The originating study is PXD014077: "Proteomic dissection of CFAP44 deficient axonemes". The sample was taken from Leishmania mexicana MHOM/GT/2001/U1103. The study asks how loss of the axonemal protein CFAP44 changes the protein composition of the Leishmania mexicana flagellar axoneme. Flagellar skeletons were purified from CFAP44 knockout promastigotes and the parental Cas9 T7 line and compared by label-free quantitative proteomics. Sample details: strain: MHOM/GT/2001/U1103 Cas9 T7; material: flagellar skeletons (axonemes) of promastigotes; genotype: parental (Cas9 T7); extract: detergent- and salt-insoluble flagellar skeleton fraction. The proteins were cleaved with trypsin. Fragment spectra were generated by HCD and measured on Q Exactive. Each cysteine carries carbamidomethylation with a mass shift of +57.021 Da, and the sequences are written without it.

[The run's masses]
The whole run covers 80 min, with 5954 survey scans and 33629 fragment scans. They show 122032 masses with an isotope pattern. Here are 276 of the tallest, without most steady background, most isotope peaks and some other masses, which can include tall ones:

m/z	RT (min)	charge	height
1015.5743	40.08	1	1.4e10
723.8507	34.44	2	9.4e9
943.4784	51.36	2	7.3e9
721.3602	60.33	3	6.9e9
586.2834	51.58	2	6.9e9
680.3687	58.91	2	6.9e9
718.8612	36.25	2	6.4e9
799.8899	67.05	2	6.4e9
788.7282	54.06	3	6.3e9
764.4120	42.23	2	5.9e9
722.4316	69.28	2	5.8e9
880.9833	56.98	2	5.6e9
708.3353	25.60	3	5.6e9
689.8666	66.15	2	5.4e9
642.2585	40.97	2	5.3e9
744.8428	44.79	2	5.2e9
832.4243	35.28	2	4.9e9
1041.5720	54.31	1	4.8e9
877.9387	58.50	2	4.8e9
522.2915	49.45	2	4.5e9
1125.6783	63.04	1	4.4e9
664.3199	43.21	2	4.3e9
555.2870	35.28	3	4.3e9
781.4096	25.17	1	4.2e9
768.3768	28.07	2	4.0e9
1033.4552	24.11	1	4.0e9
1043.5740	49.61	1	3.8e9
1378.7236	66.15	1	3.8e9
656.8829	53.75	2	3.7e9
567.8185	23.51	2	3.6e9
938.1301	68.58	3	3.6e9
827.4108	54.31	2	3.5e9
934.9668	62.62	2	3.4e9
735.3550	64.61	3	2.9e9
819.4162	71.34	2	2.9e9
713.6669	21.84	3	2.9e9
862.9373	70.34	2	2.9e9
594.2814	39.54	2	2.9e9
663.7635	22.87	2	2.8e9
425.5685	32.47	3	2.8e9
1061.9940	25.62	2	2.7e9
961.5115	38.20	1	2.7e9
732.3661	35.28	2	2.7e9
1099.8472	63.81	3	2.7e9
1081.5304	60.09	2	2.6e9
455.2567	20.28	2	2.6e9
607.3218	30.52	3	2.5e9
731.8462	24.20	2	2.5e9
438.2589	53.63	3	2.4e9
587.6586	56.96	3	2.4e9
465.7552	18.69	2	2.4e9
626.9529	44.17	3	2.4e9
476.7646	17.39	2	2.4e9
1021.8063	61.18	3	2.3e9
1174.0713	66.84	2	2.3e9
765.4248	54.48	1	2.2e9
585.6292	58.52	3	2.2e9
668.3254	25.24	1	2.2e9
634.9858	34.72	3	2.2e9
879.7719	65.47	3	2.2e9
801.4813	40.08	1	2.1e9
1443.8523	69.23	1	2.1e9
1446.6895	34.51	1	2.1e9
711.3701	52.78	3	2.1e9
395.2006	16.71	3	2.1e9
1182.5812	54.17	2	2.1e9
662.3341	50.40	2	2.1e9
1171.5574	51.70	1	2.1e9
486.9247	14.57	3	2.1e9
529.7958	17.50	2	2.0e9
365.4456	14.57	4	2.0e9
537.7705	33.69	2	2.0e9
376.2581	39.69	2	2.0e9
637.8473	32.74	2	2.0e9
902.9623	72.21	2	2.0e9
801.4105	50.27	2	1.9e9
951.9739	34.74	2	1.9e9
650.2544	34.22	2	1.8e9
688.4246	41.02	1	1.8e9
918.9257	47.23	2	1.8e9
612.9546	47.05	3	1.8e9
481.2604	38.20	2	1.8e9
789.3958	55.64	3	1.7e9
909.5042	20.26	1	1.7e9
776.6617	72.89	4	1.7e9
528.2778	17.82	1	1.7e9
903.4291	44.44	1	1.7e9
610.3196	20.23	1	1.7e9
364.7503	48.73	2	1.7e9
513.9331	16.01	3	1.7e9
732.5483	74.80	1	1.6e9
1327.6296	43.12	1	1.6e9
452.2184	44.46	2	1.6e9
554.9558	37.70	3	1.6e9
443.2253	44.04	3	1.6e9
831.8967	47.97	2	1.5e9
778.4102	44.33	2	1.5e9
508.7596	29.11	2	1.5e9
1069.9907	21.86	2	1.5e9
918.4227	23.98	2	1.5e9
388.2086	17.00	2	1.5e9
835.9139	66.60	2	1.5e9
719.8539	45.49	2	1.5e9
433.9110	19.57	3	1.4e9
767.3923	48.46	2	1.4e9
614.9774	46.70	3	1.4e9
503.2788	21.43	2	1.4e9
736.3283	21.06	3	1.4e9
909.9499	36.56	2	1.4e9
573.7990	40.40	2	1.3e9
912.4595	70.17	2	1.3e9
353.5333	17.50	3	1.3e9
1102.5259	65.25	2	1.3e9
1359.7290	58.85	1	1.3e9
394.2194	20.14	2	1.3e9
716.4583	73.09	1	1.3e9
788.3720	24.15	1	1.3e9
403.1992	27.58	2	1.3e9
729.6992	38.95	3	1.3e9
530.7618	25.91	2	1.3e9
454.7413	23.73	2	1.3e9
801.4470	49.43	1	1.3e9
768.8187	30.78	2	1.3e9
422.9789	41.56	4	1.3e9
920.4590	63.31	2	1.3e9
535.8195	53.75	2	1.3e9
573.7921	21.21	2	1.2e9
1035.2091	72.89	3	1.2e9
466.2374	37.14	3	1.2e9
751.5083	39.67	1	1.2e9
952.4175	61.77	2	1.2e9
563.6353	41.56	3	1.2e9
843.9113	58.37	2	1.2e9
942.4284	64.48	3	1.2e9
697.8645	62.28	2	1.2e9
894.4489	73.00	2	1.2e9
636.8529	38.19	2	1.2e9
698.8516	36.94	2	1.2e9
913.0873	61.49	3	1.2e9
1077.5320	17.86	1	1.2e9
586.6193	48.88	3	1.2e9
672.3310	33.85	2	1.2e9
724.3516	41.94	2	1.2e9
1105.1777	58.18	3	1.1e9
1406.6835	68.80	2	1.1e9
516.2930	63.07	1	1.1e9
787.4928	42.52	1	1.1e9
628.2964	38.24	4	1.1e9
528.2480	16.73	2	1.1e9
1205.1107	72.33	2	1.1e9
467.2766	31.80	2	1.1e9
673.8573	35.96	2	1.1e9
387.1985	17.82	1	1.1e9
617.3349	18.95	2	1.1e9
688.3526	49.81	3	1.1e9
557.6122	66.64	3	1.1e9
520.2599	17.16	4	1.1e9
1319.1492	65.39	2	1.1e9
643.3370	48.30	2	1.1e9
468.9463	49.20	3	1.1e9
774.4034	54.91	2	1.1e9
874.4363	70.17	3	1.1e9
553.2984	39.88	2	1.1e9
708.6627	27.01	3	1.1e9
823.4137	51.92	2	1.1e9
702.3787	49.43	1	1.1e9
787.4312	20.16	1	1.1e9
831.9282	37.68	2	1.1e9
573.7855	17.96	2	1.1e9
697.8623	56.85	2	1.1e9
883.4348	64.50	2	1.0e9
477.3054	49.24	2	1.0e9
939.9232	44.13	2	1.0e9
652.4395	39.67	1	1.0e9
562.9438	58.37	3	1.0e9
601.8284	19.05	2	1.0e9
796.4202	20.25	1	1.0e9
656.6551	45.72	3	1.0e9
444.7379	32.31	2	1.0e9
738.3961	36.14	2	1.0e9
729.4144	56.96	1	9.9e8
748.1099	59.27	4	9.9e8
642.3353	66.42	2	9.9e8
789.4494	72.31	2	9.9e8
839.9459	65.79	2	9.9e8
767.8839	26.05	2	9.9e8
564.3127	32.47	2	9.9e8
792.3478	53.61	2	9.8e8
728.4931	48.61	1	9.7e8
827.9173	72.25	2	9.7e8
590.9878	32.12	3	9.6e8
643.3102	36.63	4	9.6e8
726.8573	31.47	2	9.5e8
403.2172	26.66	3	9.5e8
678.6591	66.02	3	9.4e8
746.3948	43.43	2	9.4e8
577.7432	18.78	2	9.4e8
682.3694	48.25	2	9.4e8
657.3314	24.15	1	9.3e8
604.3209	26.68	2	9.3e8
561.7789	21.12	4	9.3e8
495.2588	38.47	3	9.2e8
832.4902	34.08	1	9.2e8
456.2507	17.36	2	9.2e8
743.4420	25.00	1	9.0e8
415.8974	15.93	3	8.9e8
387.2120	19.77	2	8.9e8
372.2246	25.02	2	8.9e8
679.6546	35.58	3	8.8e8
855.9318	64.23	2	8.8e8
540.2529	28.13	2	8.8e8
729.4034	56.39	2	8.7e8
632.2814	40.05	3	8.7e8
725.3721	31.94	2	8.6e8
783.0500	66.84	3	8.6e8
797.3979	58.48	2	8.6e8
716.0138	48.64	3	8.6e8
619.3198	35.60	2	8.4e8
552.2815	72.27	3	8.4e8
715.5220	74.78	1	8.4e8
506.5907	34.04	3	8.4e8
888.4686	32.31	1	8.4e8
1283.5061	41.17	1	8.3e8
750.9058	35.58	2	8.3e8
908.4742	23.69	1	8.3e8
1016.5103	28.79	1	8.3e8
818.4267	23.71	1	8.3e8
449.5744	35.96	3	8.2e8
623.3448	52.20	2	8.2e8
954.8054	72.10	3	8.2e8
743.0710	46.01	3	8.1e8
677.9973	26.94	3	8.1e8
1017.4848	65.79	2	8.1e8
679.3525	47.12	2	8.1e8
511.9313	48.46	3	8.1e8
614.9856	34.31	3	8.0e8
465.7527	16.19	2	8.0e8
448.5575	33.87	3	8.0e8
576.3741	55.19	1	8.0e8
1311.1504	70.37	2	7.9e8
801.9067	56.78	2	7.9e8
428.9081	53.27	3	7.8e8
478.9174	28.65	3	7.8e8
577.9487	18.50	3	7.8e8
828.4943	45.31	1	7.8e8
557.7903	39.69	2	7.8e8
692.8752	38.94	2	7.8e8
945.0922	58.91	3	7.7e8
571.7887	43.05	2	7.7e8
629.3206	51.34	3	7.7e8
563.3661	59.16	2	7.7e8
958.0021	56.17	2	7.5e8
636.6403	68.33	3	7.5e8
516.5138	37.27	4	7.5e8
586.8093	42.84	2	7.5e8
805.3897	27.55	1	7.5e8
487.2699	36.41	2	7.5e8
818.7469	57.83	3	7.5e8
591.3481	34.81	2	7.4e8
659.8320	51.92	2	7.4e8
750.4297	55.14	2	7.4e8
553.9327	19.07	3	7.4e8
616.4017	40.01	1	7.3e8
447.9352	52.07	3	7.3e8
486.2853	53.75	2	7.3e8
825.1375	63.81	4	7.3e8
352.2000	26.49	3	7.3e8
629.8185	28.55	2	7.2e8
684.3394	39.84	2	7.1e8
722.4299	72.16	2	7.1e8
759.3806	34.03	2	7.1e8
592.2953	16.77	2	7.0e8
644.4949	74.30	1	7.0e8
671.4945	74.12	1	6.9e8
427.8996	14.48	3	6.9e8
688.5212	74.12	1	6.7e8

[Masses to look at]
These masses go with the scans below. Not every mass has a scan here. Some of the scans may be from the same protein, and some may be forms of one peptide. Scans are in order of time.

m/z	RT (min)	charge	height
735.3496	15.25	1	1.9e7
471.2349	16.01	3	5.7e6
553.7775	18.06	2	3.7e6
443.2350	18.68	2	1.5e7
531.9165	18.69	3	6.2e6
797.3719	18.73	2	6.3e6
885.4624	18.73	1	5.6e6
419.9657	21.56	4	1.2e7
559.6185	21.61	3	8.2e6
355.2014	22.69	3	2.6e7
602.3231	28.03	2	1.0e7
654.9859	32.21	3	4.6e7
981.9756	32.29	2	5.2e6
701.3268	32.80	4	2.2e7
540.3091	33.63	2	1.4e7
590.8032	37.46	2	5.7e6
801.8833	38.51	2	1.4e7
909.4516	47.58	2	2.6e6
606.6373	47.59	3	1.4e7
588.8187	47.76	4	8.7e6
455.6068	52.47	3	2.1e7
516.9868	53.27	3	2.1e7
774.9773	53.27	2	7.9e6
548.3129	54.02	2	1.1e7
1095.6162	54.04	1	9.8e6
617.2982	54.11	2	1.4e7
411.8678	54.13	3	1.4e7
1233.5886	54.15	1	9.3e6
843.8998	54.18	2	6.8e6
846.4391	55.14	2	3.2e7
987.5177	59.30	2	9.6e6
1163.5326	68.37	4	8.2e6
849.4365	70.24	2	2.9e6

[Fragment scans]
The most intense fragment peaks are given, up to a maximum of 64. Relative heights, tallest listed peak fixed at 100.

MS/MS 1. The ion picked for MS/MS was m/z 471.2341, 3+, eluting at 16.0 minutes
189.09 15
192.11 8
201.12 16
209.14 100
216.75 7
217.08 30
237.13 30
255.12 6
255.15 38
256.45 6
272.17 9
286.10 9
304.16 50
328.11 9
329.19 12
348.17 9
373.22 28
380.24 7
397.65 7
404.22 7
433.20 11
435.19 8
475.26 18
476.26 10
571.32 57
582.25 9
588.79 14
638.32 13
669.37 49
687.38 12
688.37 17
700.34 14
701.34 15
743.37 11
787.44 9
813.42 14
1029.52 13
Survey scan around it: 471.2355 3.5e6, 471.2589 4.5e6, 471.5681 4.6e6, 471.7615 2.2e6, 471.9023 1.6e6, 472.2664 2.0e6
Peaks accounted for: 304.16 = y2+ | 433.20 = y3+ | 237.13 = b2+ | 582.25 = b5+ | 348.17 = b6++ | 700.34 = y5-NH3+ | 813.42 = y6-NH3+ | 435.19 = b4-H2O+ | 209.14 = a2+
Candidates:
1) HVESELQREER 65%
2) none of these 35%
Source protein: Methyltransferase type 11 domain-containing protein (LMXM_16_0960, E9AQQ5), if the peptide is right

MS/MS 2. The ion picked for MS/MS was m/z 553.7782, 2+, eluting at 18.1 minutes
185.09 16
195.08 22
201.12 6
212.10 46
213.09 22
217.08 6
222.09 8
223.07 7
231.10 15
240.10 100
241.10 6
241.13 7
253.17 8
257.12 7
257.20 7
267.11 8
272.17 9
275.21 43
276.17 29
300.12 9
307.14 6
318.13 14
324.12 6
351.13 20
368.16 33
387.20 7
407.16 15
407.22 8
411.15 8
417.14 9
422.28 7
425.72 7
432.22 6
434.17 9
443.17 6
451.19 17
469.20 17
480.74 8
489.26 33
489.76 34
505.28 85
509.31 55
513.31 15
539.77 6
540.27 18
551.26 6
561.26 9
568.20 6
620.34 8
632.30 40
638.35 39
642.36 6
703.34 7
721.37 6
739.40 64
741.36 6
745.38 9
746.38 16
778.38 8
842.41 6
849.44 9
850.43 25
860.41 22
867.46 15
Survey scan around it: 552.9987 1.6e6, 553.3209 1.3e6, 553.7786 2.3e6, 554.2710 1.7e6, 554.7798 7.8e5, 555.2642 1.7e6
Peaks accounted for: 275.21 = y2+ | 422.28 = y3+ | 509.31 = y4+ | 638.35 = y5+ | 739.40 = y6+ | 867.46 = y7+ | 240.10 = b2+ | 368.16 = b3+ | 469.20 = b4+ | 257.20 = y2-H2O+ | 620.34 = y5-H2O+ | 850.43 = y7-NH3+ | 425.72 = y7-NH3++ | 222.09 = b2-H2O+ | 223.07 = b2-NH3+ | 351.13 = b3-NH3+ | 451.19 = b4-H2O+ | 212.10 = a2+ | 213.09 = internal-TE-H2O | 217.08 = internal-ES | 231.10 = internal-TE | 257.12 = internal-QQ | 276.17 = internal-FK | 300.12 = internal-TES-H2O | 318.13 = internal-TES
Candidates:
1) [Gln->pyro-Glu]-QQQTESFKK 99%
Source protein: 60S ribosomal protein L7 (LMXM_26_0180, E9AXZ9)
Apparently also in the isolation window: SSADLAEQER/2 at m/z 553.26, with 432.22 = y3+ | 561.26 = y4+ | 632.30 = y5+ | 745.38 = y6+ | 860.41 = y7+

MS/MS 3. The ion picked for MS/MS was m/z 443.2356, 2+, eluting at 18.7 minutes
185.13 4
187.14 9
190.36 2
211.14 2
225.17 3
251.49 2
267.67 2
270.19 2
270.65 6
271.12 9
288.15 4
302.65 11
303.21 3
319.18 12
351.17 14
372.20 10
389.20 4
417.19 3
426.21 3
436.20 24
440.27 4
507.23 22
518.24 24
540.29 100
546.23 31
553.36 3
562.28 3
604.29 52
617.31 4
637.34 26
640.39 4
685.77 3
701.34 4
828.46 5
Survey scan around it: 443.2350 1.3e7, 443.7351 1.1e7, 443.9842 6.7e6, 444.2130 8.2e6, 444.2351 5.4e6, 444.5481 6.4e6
Peaks accounted for: 436.20 = y4+ | 507.23 = y5+ | 604.29 = y6+ | 302.65 = y6++ | 701.34 = y7+ | 351.17 = y7++ | 185.13 = b2+ | 372.20 = y4-CH4SO+ | 540.29 = y6-CH4SO+ | 270.65 = y6-CH4SO++ | 637.34 = y7-CH4SO+ | 319.18 = y7-CH4SO++
Candidates:
1) LAPPAGGM[Oxidation]R 99%
Source protein: 60S ribosomal protein L7 (LMXM_26_0180, E9AXZ9)

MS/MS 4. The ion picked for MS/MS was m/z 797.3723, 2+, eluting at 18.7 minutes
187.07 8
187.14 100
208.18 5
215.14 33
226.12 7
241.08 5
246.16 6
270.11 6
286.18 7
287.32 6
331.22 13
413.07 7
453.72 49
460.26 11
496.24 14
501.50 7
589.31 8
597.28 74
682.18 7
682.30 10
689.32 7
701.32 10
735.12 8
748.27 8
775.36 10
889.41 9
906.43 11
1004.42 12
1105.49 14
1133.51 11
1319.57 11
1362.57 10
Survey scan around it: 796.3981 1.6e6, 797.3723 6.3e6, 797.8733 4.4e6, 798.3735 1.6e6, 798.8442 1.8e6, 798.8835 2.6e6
Peaks accounted for: 331.22 = y2+ | 460.26 = y3+ | 589.31 = y4+ | 906.43 = y7+ | 453.72 = y7++ | 597.28 = y10++ | 215.14 = b2+ | 286.18 = b3+ | 775.36 = b8+ | 701.32 = y5-NH3+ | 889.41 = y7-NH3+ | 1004.42 = y8-NH3+ | 1105.49 = y9-NH3+ | 1362.57 = y12-NH3+ | 187.14 = a2+ | 187.07 = internal-AD
Candidates:
1) TLADATDSTEEERR 99%
Source protein: Kinesin (LMXM_21_1040, E9AV88)

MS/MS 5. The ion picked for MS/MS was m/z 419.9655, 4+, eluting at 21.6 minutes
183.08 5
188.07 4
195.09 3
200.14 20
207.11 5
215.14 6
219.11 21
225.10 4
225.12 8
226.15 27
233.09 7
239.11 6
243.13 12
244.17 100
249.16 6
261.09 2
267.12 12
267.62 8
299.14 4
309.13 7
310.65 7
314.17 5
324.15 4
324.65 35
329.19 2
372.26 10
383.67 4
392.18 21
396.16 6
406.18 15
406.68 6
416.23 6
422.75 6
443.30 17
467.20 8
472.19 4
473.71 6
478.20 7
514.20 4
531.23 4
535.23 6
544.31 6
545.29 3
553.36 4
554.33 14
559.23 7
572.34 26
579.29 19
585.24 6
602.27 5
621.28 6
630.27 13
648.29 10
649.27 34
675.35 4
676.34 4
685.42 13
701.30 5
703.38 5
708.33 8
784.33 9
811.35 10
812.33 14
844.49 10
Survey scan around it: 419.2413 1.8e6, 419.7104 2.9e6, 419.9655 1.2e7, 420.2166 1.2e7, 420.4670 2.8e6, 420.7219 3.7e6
Peaks accounted for: 244.17 = y2+ | 372.26 = y3+ | 443.30 = y4+ | 572.34 = y5+ | 685.42 = y6+ | 226.15 = y2-H2O+ | 554.33 = y5-H2O+ | 183.08 = b2-NH3+ | 478.20 = b5-NH3+ | 239.11 = b5-H2O++ | 535.23 = b6-NH3+ | 267.62 = b6-H2O++ | 648.29 = b7-H2O+ | 649.27 = b7-NH3+ | 324.65 = b7-H2O++ | 811.35 = b8-H2O+ | 812.33 = b8-NH3+ | 406.18 = b8-H2O++ | 195.09 = internal-HG | 200.14 = internal-AK | 215.14 = internal-LE-CO | 225.10 = internal-SH | 243.13 = internal-LE | 309.13 = internal-HGN | 314.17 = internal-LEA | 396.16 = internal-SHGN | 472.19 = internal-HGNY
Candidates:
1) QAASHGNYYLEAKPK 90%
Source protein: 60S ribosomal protein L7 (LMXM_26_0180, E9AXZ9)

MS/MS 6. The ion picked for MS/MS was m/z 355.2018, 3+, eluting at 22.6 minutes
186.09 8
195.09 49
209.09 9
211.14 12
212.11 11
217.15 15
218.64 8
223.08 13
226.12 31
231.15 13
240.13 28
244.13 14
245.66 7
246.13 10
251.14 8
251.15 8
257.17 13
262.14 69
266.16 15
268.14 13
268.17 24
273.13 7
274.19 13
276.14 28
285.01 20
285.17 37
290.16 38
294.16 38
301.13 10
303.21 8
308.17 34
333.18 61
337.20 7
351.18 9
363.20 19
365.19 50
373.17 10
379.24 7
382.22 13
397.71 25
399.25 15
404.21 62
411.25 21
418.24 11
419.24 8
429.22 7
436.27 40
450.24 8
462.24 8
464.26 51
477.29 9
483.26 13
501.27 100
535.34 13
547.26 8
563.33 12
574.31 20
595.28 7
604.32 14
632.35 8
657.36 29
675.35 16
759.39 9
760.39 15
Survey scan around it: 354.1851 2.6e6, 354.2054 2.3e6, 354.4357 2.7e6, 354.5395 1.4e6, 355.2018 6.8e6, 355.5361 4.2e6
Peaks accounted for: -
Candidates: not identified

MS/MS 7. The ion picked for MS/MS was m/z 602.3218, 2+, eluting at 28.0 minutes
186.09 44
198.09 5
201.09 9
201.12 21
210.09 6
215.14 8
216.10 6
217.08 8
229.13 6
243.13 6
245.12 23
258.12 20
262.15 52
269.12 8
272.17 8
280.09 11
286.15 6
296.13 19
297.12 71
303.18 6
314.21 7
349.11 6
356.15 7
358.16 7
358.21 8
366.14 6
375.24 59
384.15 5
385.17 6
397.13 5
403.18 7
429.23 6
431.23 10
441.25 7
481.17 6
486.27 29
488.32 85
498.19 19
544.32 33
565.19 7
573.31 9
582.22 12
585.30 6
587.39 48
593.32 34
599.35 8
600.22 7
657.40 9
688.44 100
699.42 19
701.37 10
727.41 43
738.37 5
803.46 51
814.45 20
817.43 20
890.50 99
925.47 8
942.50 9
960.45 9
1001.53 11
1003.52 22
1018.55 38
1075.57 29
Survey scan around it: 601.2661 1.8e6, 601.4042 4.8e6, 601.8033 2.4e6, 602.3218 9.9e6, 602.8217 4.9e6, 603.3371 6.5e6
Peaks accounted for: 262.15 = y2+ | 375.24 = y3+ | 488.32 = y4+ | 587.39 = y5+ | 688.44 = y6+ | 803.46 = y7+ | 890.50 = y8+ | 1018.55 = y9+ | 1075.57 = y10+ | 186.09 = b2+ | 942.50 = b9+ | 245.12 = y2-NH3+ | 358.21 = y3-NH3+ | 1001.53 = y9-NH3+ | 296.13 = b3-H2O+ | 297.12 = b3-NH3+ | 384.15 = b4-NH3+ | 498.19 = b5-H2O+ | 600.22 = b6-NH3+ | 925.47 = b9-NH3+ | 286.15 = a3+ | 593.32 = precursor-H2O++ | 198.09 = internal-QS-H2O | 201.12 = internal-TV | 216.10 = internal-QS | 217.08 = internal-DT | 314.21 = internal-TVI | 403.18 = internal-SDTV
Candidates:
1) QGQSDTVIISR 99%
Source protein: FACT complex subunit (LMXM_08_29_0020, E9AM77)

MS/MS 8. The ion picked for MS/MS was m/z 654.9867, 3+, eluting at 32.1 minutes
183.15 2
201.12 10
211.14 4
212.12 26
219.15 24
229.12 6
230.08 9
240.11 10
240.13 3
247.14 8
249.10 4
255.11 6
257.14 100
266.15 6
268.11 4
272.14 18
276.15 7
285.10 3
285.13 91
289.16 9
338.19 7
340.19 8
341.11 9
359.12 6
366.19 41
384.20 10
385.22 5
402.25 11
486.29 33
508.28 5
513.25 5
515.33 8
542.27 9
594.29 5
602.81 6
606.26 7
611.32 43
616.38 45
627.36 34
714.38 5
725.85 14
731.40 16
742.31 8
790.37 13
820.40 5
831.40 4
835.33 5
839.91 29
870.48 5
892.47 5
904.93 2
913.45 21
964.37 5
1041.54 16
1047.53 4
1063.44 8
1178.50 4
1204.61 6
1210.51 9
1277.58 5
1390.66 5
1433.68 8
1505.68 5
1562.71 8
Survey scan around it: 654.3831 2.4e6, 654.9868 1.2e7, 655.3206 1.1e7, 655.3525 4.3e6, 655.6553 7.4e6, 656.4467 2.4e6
Peaks accounted for: 289.16 = y2+ | 402.25 = y3+ | 515.33 = y4+ | 616.38 = y5+ | 731.40 = y6+ | 611.32 = y10++ | 725.85 = y13++ | 790.37 = y14++ | 839.91 = y15++ | 913.45 = y16++ | 285.13 = b2+ | 384.20 = b3+ | 513.25 = b4+ | 742.31 = b7+ | 272.14 = y2-NH3+ | 385.22 = y3-NH3+ | 714.38 = y6-NH3+ | 870.48 = y7-NH3+ | 1041.54 = y9-NH3+ | 1204.61 = y10-NH3+ | 602.81 = y10-NH3++ | 1433.68 = y13-NH3+ | 1562.71 = y14-NH3+ | 831.40 = y15-NH3++ | 904.93 = y16-NH3++ | 366.19 = b3-H2O+ | 257.14 = a2+ | 201.12 = internal-VE-CO | 219.15 = internal-FV-CO | 229.12 = internal-VE | 247.14 = internal-FV | 359.12 = internal-EGGD
Candidates:
1) HFVEGGDYGNRDTLINR 99%
Source protein: 60S ribosomal protein L7 (LMXM_26_0180, E9AXZ9)

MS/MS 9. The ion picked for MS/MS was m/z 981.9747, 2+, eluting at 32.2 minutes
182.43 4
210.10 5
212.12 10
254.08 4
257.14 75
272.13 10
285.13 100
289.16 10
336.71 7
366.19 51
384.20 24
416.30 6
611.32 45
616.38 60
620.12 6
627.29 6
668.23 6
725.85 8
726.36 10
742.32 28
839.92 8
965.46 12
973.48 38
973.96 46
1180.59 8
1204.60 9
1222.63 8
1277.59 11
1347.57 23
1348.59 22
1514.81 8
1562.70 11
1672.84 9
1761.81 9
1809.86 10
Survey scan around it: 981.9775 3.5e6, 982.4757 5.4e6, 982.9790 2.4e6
The same neutral mass as scan 8, in a different charge state and at about the same time. Shared peaks include scan 8's b2+, b3+, b7+, y2+, y5+, y10++, y13++ and y15++.
Peaks accounted for: 289.16 = y2+ | 616.38 = y5+ | 611.32 = y10++ | 725.85 = y13++ | 839.92 = y15++ | 285.13 = b2+ | 384.20 = b3+ | 627.29 = b6+ | 742.32 = b7+ | 1347.57 = b12+ | 272.13 = y2-NH3+ | 1204.60 = y10-NH3+ | 1562.70 = y14-NH3+ | 366.19 = b3-H2O+ | 257.14 = a2+ | 973.48 = precursor-NH3++
Candidates:
1) HFVEGGDYGNRDTLINR 90%
Source protein: 60S ribosomal protein L7 (LMXM_26_0180, E9AXZ9)

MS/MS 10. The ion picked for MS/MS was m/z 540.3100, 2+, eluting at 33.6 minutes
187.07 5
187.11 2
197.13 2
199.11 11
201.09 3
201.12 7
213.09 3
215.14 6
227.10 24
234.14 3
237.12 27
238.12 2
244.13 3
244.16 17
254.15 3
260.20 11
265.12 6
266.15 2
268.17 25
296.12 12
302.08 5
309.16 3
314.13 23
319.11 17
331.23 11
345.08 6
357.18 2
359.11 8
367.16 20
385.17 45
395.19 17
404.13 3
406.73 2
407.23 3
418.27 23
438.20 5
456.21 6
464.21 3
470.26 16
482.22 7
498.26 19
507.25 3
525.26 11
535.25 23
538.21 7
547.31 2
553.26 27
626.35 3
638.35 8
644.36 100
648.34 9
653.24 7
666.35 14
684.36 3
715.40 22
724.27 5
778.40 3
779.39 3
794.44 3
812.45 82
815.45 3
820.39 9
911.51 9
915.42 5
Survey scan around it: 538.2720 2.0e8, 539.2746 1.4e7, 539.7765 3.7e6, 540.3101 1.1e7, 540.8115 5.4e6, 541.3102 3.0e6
Peaks accounted for: 260.20 = y2+ | 331.23 = y3+ | 418.27 = y4+ | 547.31 = y5+ | 644.36 = y6+ | 715.40 = y7+ | 812.45 = y8+ | 406.73 = y8++ | 911.51 = y9+ | 268.17 = b3+ | 626.35 = y6-H2O+ | 794.44 = y8-H2O+ | 266.15 = internal-PAP | 296.12 = internal-PES-H2O | 314.13 = internal-PES | 385.17 = internal-APES | 395.19 = internal-PAPE | 482.22 = internal-PAPES | 498.26 = internal-PESAI | 553.26 = internal-PAPESA
Candidates:
1) PAVPAPESAIK 99%
Source protein: 60S ribosomal protein L7 (LMXM_26_0180, E9AXZ9)

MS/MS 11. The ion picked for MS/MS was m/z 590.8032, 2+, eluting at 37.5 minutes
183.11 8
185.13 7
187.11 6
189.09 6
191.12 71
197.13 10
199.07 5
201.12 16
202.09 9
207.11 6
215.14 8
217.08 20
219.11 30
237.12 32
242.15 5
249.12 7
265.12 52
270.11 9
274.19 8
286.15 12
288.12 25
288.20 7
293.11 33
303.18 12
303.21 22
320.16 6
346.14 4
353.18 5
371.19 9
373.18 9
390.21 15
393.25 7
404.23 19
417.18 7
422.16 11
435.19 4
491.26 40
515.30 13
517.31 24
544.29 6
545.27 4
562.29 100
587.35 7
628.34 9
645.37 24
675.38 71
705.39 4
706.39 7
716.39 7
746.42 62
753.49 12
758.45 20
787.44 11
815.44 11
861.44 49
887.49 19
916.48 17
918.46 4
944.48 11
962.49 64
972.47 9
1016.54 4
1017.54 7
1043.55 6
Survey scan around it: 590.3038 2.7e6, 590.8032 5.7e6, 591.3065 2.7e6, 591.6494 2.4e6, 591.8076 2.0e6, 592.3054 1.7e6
Peaks accounted for: 303.18 = y3+ | 390.21 = y4+ | 491.26 = y5+ | 562.29 = y6+ | 675.38 = y7+ | 746.42 = y8+ | 861.44 = y9+ | 962.49 = y10+ | 219.11 = b2+ | 320.16 = b3+ | 435.19 = b4+ | 286.15 = y3-NH3+ | 373.18 = y4-NH3+ | 544.29 = y6-H2O+ | 545.27 = y6-NH3+ | 944.48 = y10-H2O+ | 417.18 = b4-H2O+ | 191.12 = a2+ | 185.13 = internal-AL | 189.09 = internal-TS | 199.07 = internal-TD-H2O | 217.08 = internal-TD | 249.12 = internal-FT | 270.11 = internal-TDA-H2O | 288.12 = internal-TDA | 371.19 = internal-DALA
Candidates:
1) AFTDALATSGAR 99%
Source protein: Acireductone synthase (LMXM_36_5910, E9AU26)
Apparently also in the isolation window: YEELQITAGR/2 at m/z 590.31, with 293.11 = b2+ | 404.23 = y4+ | 422.16 = b3+ | 517.31 = y5+ | 645.37 = y6+ | 758.45 = y7+ | 1016.54 = y9+

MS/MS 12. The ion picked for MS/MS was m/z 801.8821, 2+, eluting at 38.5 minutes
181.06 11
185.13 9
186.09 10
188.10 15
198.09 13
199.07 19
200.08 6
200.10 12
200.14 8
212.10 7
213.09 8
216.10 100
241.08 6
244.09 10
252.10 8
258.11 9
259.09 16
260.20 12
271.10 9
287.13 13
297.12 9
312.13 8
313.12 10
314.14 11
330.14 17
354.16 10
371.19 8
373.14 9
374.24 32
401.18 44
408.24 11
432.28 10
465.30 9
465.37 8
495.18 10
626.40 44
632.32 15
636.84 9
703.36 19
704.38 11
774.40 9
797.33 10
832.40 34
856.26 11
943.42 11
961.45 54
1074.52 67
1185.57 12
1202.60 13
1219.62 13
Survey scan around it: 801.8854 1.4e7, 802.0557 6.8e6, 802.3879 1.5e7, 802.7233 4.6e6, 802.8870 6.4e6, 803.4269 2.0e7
Peaks accounted for: 260.20 = y2+ | 374.24 = y3+ | 632.32 = y5+ | 703.36 = y6+ | 832.40 = y7+ | 961.45 = y8+ | 1074.52 = y9+ | 1202.60 = y10+ | 216.10 = b2+ | 330.14 = b3+ | 401.18 = b4+ | 1185.57 = y10-NH3+ | 198.09 = b2-H2O+ | 199.07 = b2-NH3+ | 312.13 = b3-H2O+ | 313.12 = b3-NH3+ | 188.10 = a2+ | 186.09 = internal-NA | 200.10 = internal-AQ | 241.08 = internal-EE-H2O | 244.09 = internal-EN | 259.09 = internal-EE | 287.13 = internal-TNA | 314.14 = internal-NAQ | 371.19 = internal-QLE | 373.14 = internal-EEN
Candidates:
1) NTNAQLEEAEENLK 99%
Source protein: Kinesin (LMXM_21_1040, E9AV88)

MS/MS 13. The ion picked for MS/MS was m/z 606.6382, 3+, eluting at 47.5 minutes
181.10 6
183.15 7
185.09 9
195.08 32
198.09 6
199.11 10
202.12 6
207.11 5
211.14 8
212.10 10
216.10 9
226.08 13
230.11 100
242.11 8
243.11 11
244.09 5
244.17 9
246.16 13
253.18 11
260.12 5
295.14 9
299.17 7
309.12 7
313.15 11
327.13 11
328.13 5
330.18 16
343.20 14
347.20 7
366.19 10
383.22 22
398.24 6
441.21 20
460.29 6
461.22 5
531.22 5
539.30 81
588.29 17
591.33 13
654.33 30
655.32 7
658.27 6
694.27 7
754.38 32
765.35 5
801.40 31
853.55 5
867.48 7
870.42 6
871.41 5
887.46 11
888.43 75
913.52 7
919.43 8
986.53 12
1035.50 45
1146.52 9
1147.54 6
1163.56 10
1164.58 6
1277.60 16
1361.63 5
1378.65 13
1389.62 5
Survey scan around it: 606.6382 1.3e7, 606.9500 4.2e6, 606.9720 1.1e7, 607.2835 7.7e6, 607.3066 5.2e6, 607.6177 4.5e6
Peaks accounted for: 246.16 = y2+ | 383.22 = y3+ | 539.30 = y5+ | 654.33 = y6+ | 801.40 = y7+ | 888.43 = y8+ | 1035.50 = y9+ | 1163.56 = y10+ | 1277.60 = y11+ | 1378.65 = y12+ | 230.11 = b2+ | 343.20 = b3+ | 366.19 = y3-NH3+ | 870.42 = y8-H2O+ | 871.41 = y8-NH3+ | 1146.52 = y10-NH3+ | 1361.63 = y12-NH3+ | 212.10 = b2-H2O+ | 1147.54 = b10-NH3+ | 202.12 = a2+ | 181.10 = internal-PT-H2O | 183.15 = internal-LP-CO | 198.09 = internal-TN-H2O | 199.11 = internal-PT | 211.14 = internal-LP | 216.10 = internal-TN | 243.11 = internal-NQ | 295.14 = internal-PTN-H2O | 313.15 = internal-PTN | 441.21 = internal-PTNQ
Candidates:
1) TQLPTNQFSFDGVHAR 99%
Source protein: FACT complex subunit (LMXM_08_29_0020, E9AM77)

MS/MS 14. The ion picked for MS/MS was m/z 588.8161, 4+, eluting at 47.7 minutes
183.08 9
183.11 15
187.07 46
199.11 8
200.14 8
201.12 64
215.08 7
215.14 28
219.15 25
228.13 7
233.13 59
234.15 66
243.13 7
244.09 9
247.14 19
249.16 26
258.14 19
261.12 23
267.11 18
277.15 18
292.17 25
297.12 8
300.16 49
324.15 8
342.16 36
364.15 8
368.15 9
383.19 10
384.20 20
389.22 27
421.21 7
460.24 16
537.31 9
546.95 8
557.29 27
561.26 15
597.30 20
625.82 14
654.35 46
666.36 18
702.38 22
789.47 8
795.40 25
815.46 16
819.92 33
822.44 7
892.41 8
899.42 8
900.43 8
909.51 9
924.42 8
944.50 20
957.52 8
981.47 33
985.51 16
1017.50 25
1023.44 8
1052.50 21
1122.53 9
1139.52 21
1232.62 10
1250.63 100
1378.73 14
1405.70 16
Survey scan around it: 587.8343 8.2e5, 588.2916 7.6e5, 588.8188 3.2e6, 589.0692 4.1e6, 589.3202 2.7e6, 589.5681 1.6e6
Peaks accounted for: 234.15 = y2+ | 460.24 = y4+ | 557.29 = y5+ | 654.35 = y6+ | 909.51 = y8+ | 1250.63 = y11+ | 625.82 = y11++ | 1378.73 = y12+ | 819.92 = y14++ | 546.95 = y14+++ | 201.12 = b2+ | 1232.62 = y11-H2O+ | 183.11 = b2-H2O+ | 258.14 = internal-SLG | 292.17 = internal-PPP | 300.16 = internal-LGE | 389.22 = internal-PYK | 421.21 = internal-PPPE | 597.30 = internal-PEDRV
Candidates:
1) LSLGELTPYKPEDRVPPPESK 90%
Source protein: FACT complex subunit (LMXM_08_29_0020, E9AM77)

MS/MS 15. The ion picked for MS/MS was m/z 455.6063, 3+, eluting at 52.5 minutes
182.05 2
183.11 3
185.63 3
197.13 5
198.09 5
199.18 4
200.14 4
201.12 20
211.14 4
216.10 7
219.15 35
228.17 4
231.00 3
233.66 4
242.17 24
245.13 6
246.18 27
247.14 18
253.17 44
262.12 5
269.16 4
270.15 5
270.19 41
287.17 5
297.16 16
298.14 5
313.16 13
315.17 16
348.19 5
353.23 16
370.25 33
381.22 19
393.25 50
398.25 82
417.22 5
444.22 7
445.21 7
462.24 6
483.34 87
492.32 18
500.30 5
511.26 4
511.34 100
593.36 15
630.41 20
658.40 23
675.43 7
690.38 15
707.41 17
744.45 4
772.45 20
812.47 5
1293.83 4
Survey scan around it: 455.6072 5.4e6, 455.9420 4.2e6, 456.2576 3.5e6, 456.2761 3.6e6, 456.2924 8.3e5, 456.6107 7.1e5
Peaks accounted for: 246.18 = y2+ | 393.25 = y3+ | 197.13 = y3++ | 492.32 = y4+ | 593.36 = y5+ | 707.41 = y6+ | 270.19 = b2+ | 398.25 = b3+ | 511.34 = b4+ | 658.40 = b5+ | 772.45 = b6+ | 228.17 = y2-H2O+ | 690.38 = y6-NH3+ | 253.17 = b2-NH3+ | 381.22 = b3-NH3+ | 370.25 = a3+ | 483.34 = a4+ | 630.41 = a5+ | 744.45 = a6+ | 183.11 = internal-TV-H2O | 198.09 = internal-NT-H2O | 201.12 = internal-TV | 216.10 = internal-NT | 219.15 = internal-VF-CO | 247.14 = internal-VF | 262.12 = internal-FN | 297.16 = internal-NTV-H2O | 315.17 = internal-NTV | 348.19 = internal-TVF | 462.24 = internal-FNTV
Candidates:
1) LRQIFNTVFVK 99%
Source protein: 60S ribosomal protein L7 (LMXM_26_0180, E9AXZ9)

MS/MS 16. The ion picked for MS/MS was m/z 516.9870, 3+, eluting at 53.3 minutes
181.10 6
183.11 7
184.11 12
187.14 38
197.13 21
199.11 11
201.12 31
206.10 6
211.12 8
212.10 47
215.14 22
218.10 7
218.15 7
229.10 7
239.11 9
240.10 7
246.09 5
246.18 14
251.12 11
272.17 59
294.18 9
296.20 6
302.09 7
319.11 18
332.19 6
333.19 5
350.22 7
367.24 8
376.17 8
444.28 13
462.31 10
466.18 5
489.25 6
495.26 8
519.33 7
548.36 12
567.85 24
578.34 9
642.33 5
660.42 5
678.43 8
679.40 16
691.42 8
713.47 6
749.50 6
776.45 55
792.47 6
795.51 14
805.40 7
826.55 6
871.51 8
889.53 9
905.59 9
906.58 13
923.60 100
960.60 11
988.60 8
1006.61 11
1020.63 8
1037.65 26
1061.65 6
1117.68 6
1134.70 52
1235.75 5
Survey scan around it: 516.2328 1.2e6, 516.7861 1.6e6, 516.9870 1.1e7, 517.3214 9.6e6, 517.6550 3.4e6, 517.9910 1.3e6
Peaks accounted for: 246.18 = y2+ | 444.28 = y4+ | 713.47 = y6+ | 826.55 = y7+ | 923.60 = y8+ | 462.31 = y8++ | 1037.65 = y9+ | 519.33 = y9++ | 1134.70 = y10+ | 567.85 = y10++ | 1235.75 = y11+ | 215.14 = b2+ | 905.59 = y8-H2O+ | 906.58 = y8-NH3+ | 1020.63 = y9-NH3+ | 1117.68 = y10-NH3+ | 197.13 = b2-H2O+ | 296.20 = b3-H2O+ | 187.14 = a2+ | 181.10 = internal-TP-H2O | 183.11 = internal-TV-H2O | 184.11 = internal-PN-CO | 199.11 = internal-TP | 201.12 = internal-TV | 212.10 = internal-PN | 367.24 = internal-PLR | 578.34 = internal-PNPLR | 678.43 = internal-PLRLPT | 691.42 = internal-PNPLRL
Candidates:
1) LTVTPNPLRLPTVK 99%
Source protein: FACT complex subunit (LMXM_08_29_0020, E9AM77)

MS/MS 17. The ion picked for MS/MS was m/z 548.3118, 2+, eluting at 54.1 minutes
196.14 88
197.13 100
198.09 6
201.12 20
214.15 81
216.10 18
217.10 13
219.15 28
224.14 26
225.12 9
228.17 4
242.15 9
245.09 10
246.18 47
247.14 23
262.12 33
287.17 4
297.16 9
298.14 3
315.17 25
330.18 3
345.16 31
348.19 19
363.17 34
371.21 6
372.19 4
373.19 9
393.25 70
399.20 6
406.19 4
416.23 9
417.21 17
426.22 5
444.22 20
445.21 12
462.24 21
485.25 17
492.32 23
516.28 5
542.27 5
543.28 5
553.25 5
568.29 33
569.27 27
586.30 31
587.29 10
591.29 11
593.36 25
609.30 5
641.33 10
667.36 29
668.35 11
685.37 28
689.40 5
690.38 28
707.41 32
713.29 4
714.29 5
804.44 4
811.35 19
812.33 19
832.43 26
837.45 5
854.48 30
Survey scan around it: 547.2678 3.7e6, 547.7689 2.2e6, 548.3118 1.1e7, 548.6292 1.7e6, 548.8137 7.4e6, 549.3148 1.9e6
Against scan 15, the neutral mass is about 269.19 Da lighter. The peaks in common include that scan's y2+, y3+, y4+, y5+ and y6+. Moved by the same mass: scan 15's b4+ to 242.15 (b2+ here).
Peaks accounted for: 246.18 = y2+ | 393.25 = y3+ | 492.32 = y4+ | 593.36 = y5+ | 707.41 = y6+ | 854.48 = y7+ | 242.15 = b2+ | 228.17 = y2-H2O+ | 689.40 = y6-H2O+ | 690.38 = y6-NH3+ | 837.45 = y7-NH3+ | 224.14 = b2-H2O+ | 225.12 = b2-NH3+ | 371.21 = b3-H2O+ | 372.19 = b3-NH3+ | 485.25 = b4-H2O+ | 586.30 = b5-H2O+ | 685.37 = b6-H2O+ | 832.43 = b7-H2O+ | 214.15 = a2+ | 297.16 = internal-NTV-H2O | 315.17 = internal-NTV | 330.18 = internal-TVF-H2O | 345.16 = internal-FNT-H2O | 348.19 = internal-TVF | 363.17 = internal-FNT | 462.24 = internal-FNTV
Candidates:
1) QIFNTVFVK 99%
Source protein: 60S ribosomal protein L7 (LMXM_26_0180, E9AXZ9)

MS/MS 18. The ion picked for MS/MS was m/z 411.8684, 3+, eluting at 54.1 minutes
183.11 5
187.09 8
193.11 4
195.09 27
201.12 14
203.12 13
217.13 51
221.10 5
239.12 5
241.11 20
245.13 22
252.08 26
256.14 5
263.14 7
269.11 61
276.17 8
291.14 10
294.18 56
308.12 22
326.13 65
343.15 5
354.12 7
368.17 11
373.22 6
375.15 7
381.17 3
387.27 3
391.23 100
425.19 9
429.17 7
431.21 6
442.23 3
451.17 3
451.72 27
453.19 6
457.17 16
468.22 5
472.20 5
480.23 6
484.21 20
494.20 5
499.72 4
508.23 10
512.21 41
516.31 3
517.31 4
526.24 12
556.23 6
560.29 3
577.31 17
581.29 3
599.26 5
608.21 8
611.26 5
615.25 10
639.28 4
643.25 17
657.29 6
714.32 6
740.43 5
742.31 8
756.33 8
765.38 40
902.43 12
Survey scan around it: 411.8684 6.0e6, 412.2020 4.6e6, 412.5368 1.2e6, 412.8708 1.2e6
Peaks accounted for: 294.18 = y2+ | 391.23 = y3+ | 577.31 = y4+ | 765.38 = y6+ | 902.43 = y7+ | 451.72 = y7++ | 201.12 = b2+ | 526.24 = b5+ | 657.29 = b6+ | 276.17 = y2-H2O+ | 373.22 = y3-H2O+ | 560.29 = y4-NH3+ | 183.11 = b2-H2O+ | 508.23 = b5-H2O+ | 639.28 = b6-H2O+ | 326.13 = internal-MHG | 368.17 = internal-VMH | 375.15 = internal-GMW | 425.19 = internal-VMHG | 431.21 = internal-WPF | 457.17 = internal-MHGM | 472.20 = internal-GMWP | 512.21 = internal-HGMW
Candidates:
1) TVMHGMWPFK 99%
Source protein: 60S ribosomal protein L7 (LMXM_26_0180, E9AXZ9)

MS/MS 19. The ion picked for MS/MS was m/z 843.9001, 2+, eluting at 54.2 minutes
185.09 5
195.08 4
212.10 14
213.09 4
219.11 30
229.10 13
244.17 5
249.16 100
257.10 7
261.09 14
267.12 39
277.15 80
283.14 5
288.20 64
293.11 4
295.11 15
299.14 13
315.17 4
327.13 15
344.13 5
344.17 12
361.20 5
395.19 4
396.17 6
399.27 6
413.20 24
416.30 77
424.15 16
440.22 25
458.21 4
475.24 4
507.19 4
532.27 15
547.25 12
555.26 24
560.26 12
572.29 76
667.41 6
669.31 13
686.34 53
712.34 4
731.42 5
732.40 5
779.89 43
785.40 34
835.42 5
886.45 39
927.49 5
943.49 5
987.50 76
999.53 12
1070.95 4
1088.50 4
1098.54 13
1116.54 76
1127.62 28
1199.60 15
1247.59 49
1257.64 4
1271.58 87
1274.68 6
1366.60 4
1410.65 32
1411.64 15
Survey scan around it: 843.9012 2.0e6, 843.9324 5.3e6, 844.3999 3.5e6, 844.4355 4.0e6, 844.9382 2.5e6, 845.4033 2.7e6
Peaks accounted for: 361.20 = y2+ | 475.24 = y3+ | 572.29 = y4+ | 686.34 = y5+ | 785.40 = y6+ | 886.45 = y7+ | 987.50 = y8+ | 1116.54 = y9+ | 1247.59 = y10+ | 1410.65 = y11+ | 277.15 = b2+ | 440.22 = b3+ | 344.17 = y2-NH3+ | 458.21 = y3-NH3+ | 555.26 = y4-NH3+ | 669.31 = y5-NH3+ | 1098.54 = y9-H2O+ | 249.16 = a2+ | 212.10 = internal-NP | 261.09 = internal-ME | 267.12 = internal-YM-CO | 295.11 = internal-YM | 299.14 = internal-YY-CO | 315.17 = internal-TVN | 327.13 = internal-YY | 424.15 = internal-YME
Candidates:
1) LYYMETTVNPNWR 99%
Source protein: FACT complex subunit (LMXM_08_29_0020, E9AM77)

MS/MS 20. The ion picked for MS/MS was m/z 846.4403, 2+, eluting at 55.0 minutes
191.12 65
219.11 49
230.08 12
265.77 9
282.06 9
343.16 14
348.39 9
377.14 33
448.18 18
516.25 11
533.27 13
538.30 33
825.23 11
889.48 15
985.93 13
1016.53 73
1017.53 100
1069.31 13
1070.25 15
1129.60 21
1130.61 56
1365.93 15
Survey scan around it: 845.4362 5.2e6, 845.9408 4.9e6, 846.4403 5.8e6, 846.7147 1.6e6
Peaks accounted for: -
Candidates: unknown

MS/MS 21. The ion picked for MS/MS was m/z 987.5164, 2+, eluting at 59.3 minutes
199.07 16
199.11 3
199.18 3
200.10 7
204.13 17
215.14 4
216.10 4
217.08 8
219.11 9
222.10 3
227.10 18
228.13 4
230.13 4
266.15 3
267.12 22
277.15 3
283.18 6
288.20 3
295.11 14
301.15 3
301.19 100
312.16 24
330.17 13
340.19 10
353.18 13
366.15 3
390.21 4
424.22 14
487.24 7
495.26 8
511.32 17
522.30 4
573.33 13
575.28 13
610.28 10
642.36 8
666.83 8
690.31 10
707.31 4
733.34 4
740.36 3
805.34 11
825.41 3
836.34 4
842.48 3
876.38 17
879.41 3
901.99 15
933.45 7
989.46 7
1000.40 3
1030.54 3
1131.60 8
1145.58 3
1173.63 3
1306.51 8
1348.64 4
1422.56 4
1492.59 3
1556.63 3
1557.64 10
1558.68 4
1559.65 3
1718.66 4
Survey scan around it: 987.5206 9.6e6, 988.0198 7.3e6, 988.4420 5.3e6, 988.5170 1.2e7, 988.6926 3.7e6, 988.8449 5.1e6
Peaks accounted for: 204.13 = y2+ | 301.19 = y3+ | 511.32 = y5+ | 642.36 = y6+ | 842.48 = y8+ | 1131.60 = y11+ | 217.08 = b2+ | 330.17 = b3+ | 283.18 = y3-H2O+ | 199.07 = b2-H2O+ | 312.16 = b3-H2O+ | 825.41 = b8-H2O+
Candidates:
1) ESLLNTNATSTSLMPIPGK 99%
Source protein: Kinesin (LMXM_21_1040, E9AV88)

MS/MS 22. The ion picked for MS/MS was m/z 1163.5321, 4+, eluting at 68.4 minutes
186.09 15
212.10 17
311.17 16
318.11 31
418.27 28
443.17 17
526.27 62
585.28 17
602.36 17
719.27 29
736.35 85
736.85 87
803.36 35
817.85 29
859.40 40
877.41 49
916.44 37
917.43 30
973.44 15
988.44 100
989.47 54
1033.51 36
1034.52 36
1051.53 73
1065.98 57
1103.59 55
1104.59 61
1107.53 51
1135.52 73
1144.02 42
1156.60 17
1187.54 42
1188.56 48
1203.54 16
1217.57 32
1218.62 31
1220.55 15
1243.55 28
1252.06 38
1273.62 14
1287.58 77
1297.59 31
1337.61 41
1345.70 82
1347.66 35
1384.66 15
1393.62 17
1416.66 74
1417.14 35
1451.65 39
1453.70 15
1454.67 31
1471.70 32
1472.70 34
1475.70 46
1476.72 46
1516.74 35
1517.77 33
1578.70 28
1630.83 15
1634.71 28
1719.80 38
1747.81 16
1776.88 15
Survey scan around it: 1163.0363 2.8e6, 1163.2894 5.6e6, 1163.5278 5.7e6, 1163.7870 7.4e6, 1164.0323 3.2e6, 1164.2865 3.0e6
Peaks accounted for: -
Candidates: unassigned

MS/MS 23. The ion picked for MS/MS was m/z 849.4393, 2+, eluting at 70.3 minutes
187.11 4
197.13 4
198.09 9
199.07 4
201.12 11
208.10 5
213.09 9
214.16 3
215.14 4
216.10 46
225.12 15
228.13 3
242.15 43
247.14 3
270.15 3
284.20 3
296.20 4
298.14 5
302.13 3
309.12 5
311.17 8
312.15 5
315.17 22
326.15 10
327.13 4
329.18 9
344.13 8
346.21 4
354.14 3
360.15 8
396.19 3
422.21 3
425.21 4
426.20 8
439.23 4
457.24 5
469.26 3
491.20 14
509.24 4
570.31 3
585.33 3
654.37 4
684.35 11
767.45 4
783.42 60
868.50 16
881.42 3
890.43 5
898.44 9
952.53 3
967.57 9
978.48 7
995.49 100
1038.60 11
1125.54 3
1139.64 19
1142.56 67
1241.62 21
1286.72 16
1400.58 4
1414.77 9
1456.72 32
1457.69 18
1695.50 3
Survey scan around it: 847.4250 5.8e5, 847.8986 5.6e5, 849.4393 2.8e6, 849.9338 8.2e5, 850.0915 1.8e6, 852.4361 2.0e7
Peaks accounted for: 469.26 = y3+ | 570.31 = y4+ | 684.35 = y5+ | 783.42 = y6+ | 898.44 = y7+ | 995.49 = y8+ | 1142.56 = y9+ | 1241.62 = y10+ | 1456.72 = y12+ | 242.15 = b2+ | 329.18 = b3+ | 457.24 = b4+ | 881.42 = y7-NH3+ | 978.48 = y8-NH3+ | 1125.54 = y9-NH3+ | 225.12 = b2-NH3+ | 311.17 = b3-H2O+ | 312.15 = b3-NH3+ | 439.23 = b4-H2O+ | 214.16 = a2+ | 198.09 = internal-QS-H2O | 213.09 = internal-PD | 216.10 = internal-QS | 228.13 = internal-QV | 247.14 = internal-VF | 315.17 = internal-SQV | 396.19 = internal-TFF | 426.20 = internal-PDVN
Candidates:
1) LQSQVFPDVNTFFR 99%
Source protein: Acireductone synthase (LMXM_36_5910, E9AU26)

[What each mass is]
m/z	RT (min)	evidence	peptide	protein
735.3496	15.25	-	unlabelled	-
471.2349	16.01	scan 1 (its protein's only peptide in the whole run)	HVESELQREER (uncertain)	Methyltransferase type 11 domain-containing protein (E9AQQ5), if the peptide is right (rests on one peptide)
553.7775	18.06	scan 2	[Gln->pyro-Glu]-QQQTESFKK	60S ribosomal protein L7 (E9AXZ9)
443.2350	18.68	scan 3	LAPPAGGM[Oxidation]R	60S ribosomal protein L7 (E9AXZ9)
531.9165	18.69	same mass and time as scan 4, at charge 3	TLADATDSTEEERR	Kinesin (E9AV88)
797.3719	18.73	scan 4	TLADATDSTEEERR	Kinesin (E9AV88)
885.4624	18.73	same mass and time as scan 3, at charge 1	LAPPAGGM[Oxidation]R	60S ribosomal protein L7 (E9AXZ9)
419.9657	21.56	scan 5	QAASHGNYYLEAKPK	60S ribosomal protein L7 (E9AXZ9)
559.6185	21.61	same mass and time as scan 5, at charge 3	QAASHGNYYLEAKPK	60S ribosomal protein L7 (E9AXZ9)
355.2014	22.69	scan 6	unlabelled	-
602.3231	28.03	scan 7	QGQSDTVIISR	FACT complex subunit (E9AM77)
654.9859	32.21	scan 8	HFVEGGDYGNRDTLINR	60S ribosomal protein L7 (E9AXZ9)
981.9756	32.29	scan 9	HFVEGGDYGNRDTLINR	60S ribosomal protein L7 (E9AXZ9)
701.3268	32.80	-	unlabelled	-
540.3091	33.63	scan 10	PAVPAPESAIK	60S ribosomal protein L7 (E9AXZ9)
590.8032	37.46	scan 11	AFTDALATSGAR	Acireductone synthase (E9AU26)
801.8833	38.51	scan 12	NTNAQLEEAEENLK	Kinesin (E9AV88)
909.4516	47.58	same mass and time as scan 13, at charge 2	TQLPTNQFSFDGVHAR	FACT complex subunit (E9AM77)
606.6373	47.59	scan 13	TQLPTNQFSFDGVHAR	FACT complex subunit (E9AM77)
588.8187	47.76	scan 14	LSLGELTPYKPEDRVPPPESK	FACT complex subunit (E9AM77)
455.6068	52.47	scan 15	LRQIFNTVFVK	60S ribosomal protein L7 (E9AXZ9)
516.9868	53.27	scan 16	LTVTPNPLRLPTVK	FACT complex subunit (E9AM77)
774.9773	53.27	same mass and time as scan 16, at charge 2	LTVTPNPLRLPTVK	FACT complex subunit (E9AM77)
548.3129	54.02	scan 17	QIFNTVFVK	60S ribosomal protein L7 (E9AXZ9)
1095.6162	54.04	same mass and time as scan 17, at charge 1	QIFNTVFVK	60S ribosomal protein L7 (E9AXZ9)
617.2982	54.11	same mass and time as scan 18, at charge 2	TVMHGMWPFK	60S ribosomal protein L7 (E9AXZ9)
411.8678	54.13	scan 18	TVMHGMWPFK	60S ribosomal protein L7 (E9AXZ9)
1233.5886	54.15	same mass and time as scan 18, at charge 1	TVMHGMWPFK	60S ribosomal protein L7 (E9AXZ9)
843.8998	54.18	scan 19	LYYMETTVNPNWR	FACT complex subunit (E9AM77)
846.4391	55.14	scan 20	unlabelled	-
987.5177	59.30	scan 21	ESLLNTNATSTSLMPIPGK	Kinesin (E9AV88)
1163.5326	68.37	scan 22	unlabelled	-
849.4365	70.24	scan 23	LQSQVFPDVNTFFR	Acireductone synthase (E9AU26)

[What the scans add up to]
- Scans 2, 3, 5, 8, 9, 10, 15, 17 and 18: 8 peptides of 60S ribosomal protein L7 (LMXM_26_0180, E9AXZ9). These scans cover residues 52-62, 68-76, 116-130, 156-166, 245-263 and 268-284 of its 290 residues.
- Scans 4, 12 and 21: 3 peptides of Kinesin (LMXM_21_1040, E9AV88). These scans cover residues 1339-1352, 1360-1373 and 1621-1639 of its 2129 residues.
- Scans 7, 13, 14, 16 and 19: 5 peptides of FACT complex subunit (LMXM_08_29_0020, E9AM77). These scans cover residues 459-469, 512-532, 642-655, 788-803 and 882-894 of its 1045 residues.
- Scans 11 and 23: 2 peptides of Acireductone synthase (LMXM_36_5910, E9AU26). These scans cover residues 145-156 and 205-218 of its 374 residues.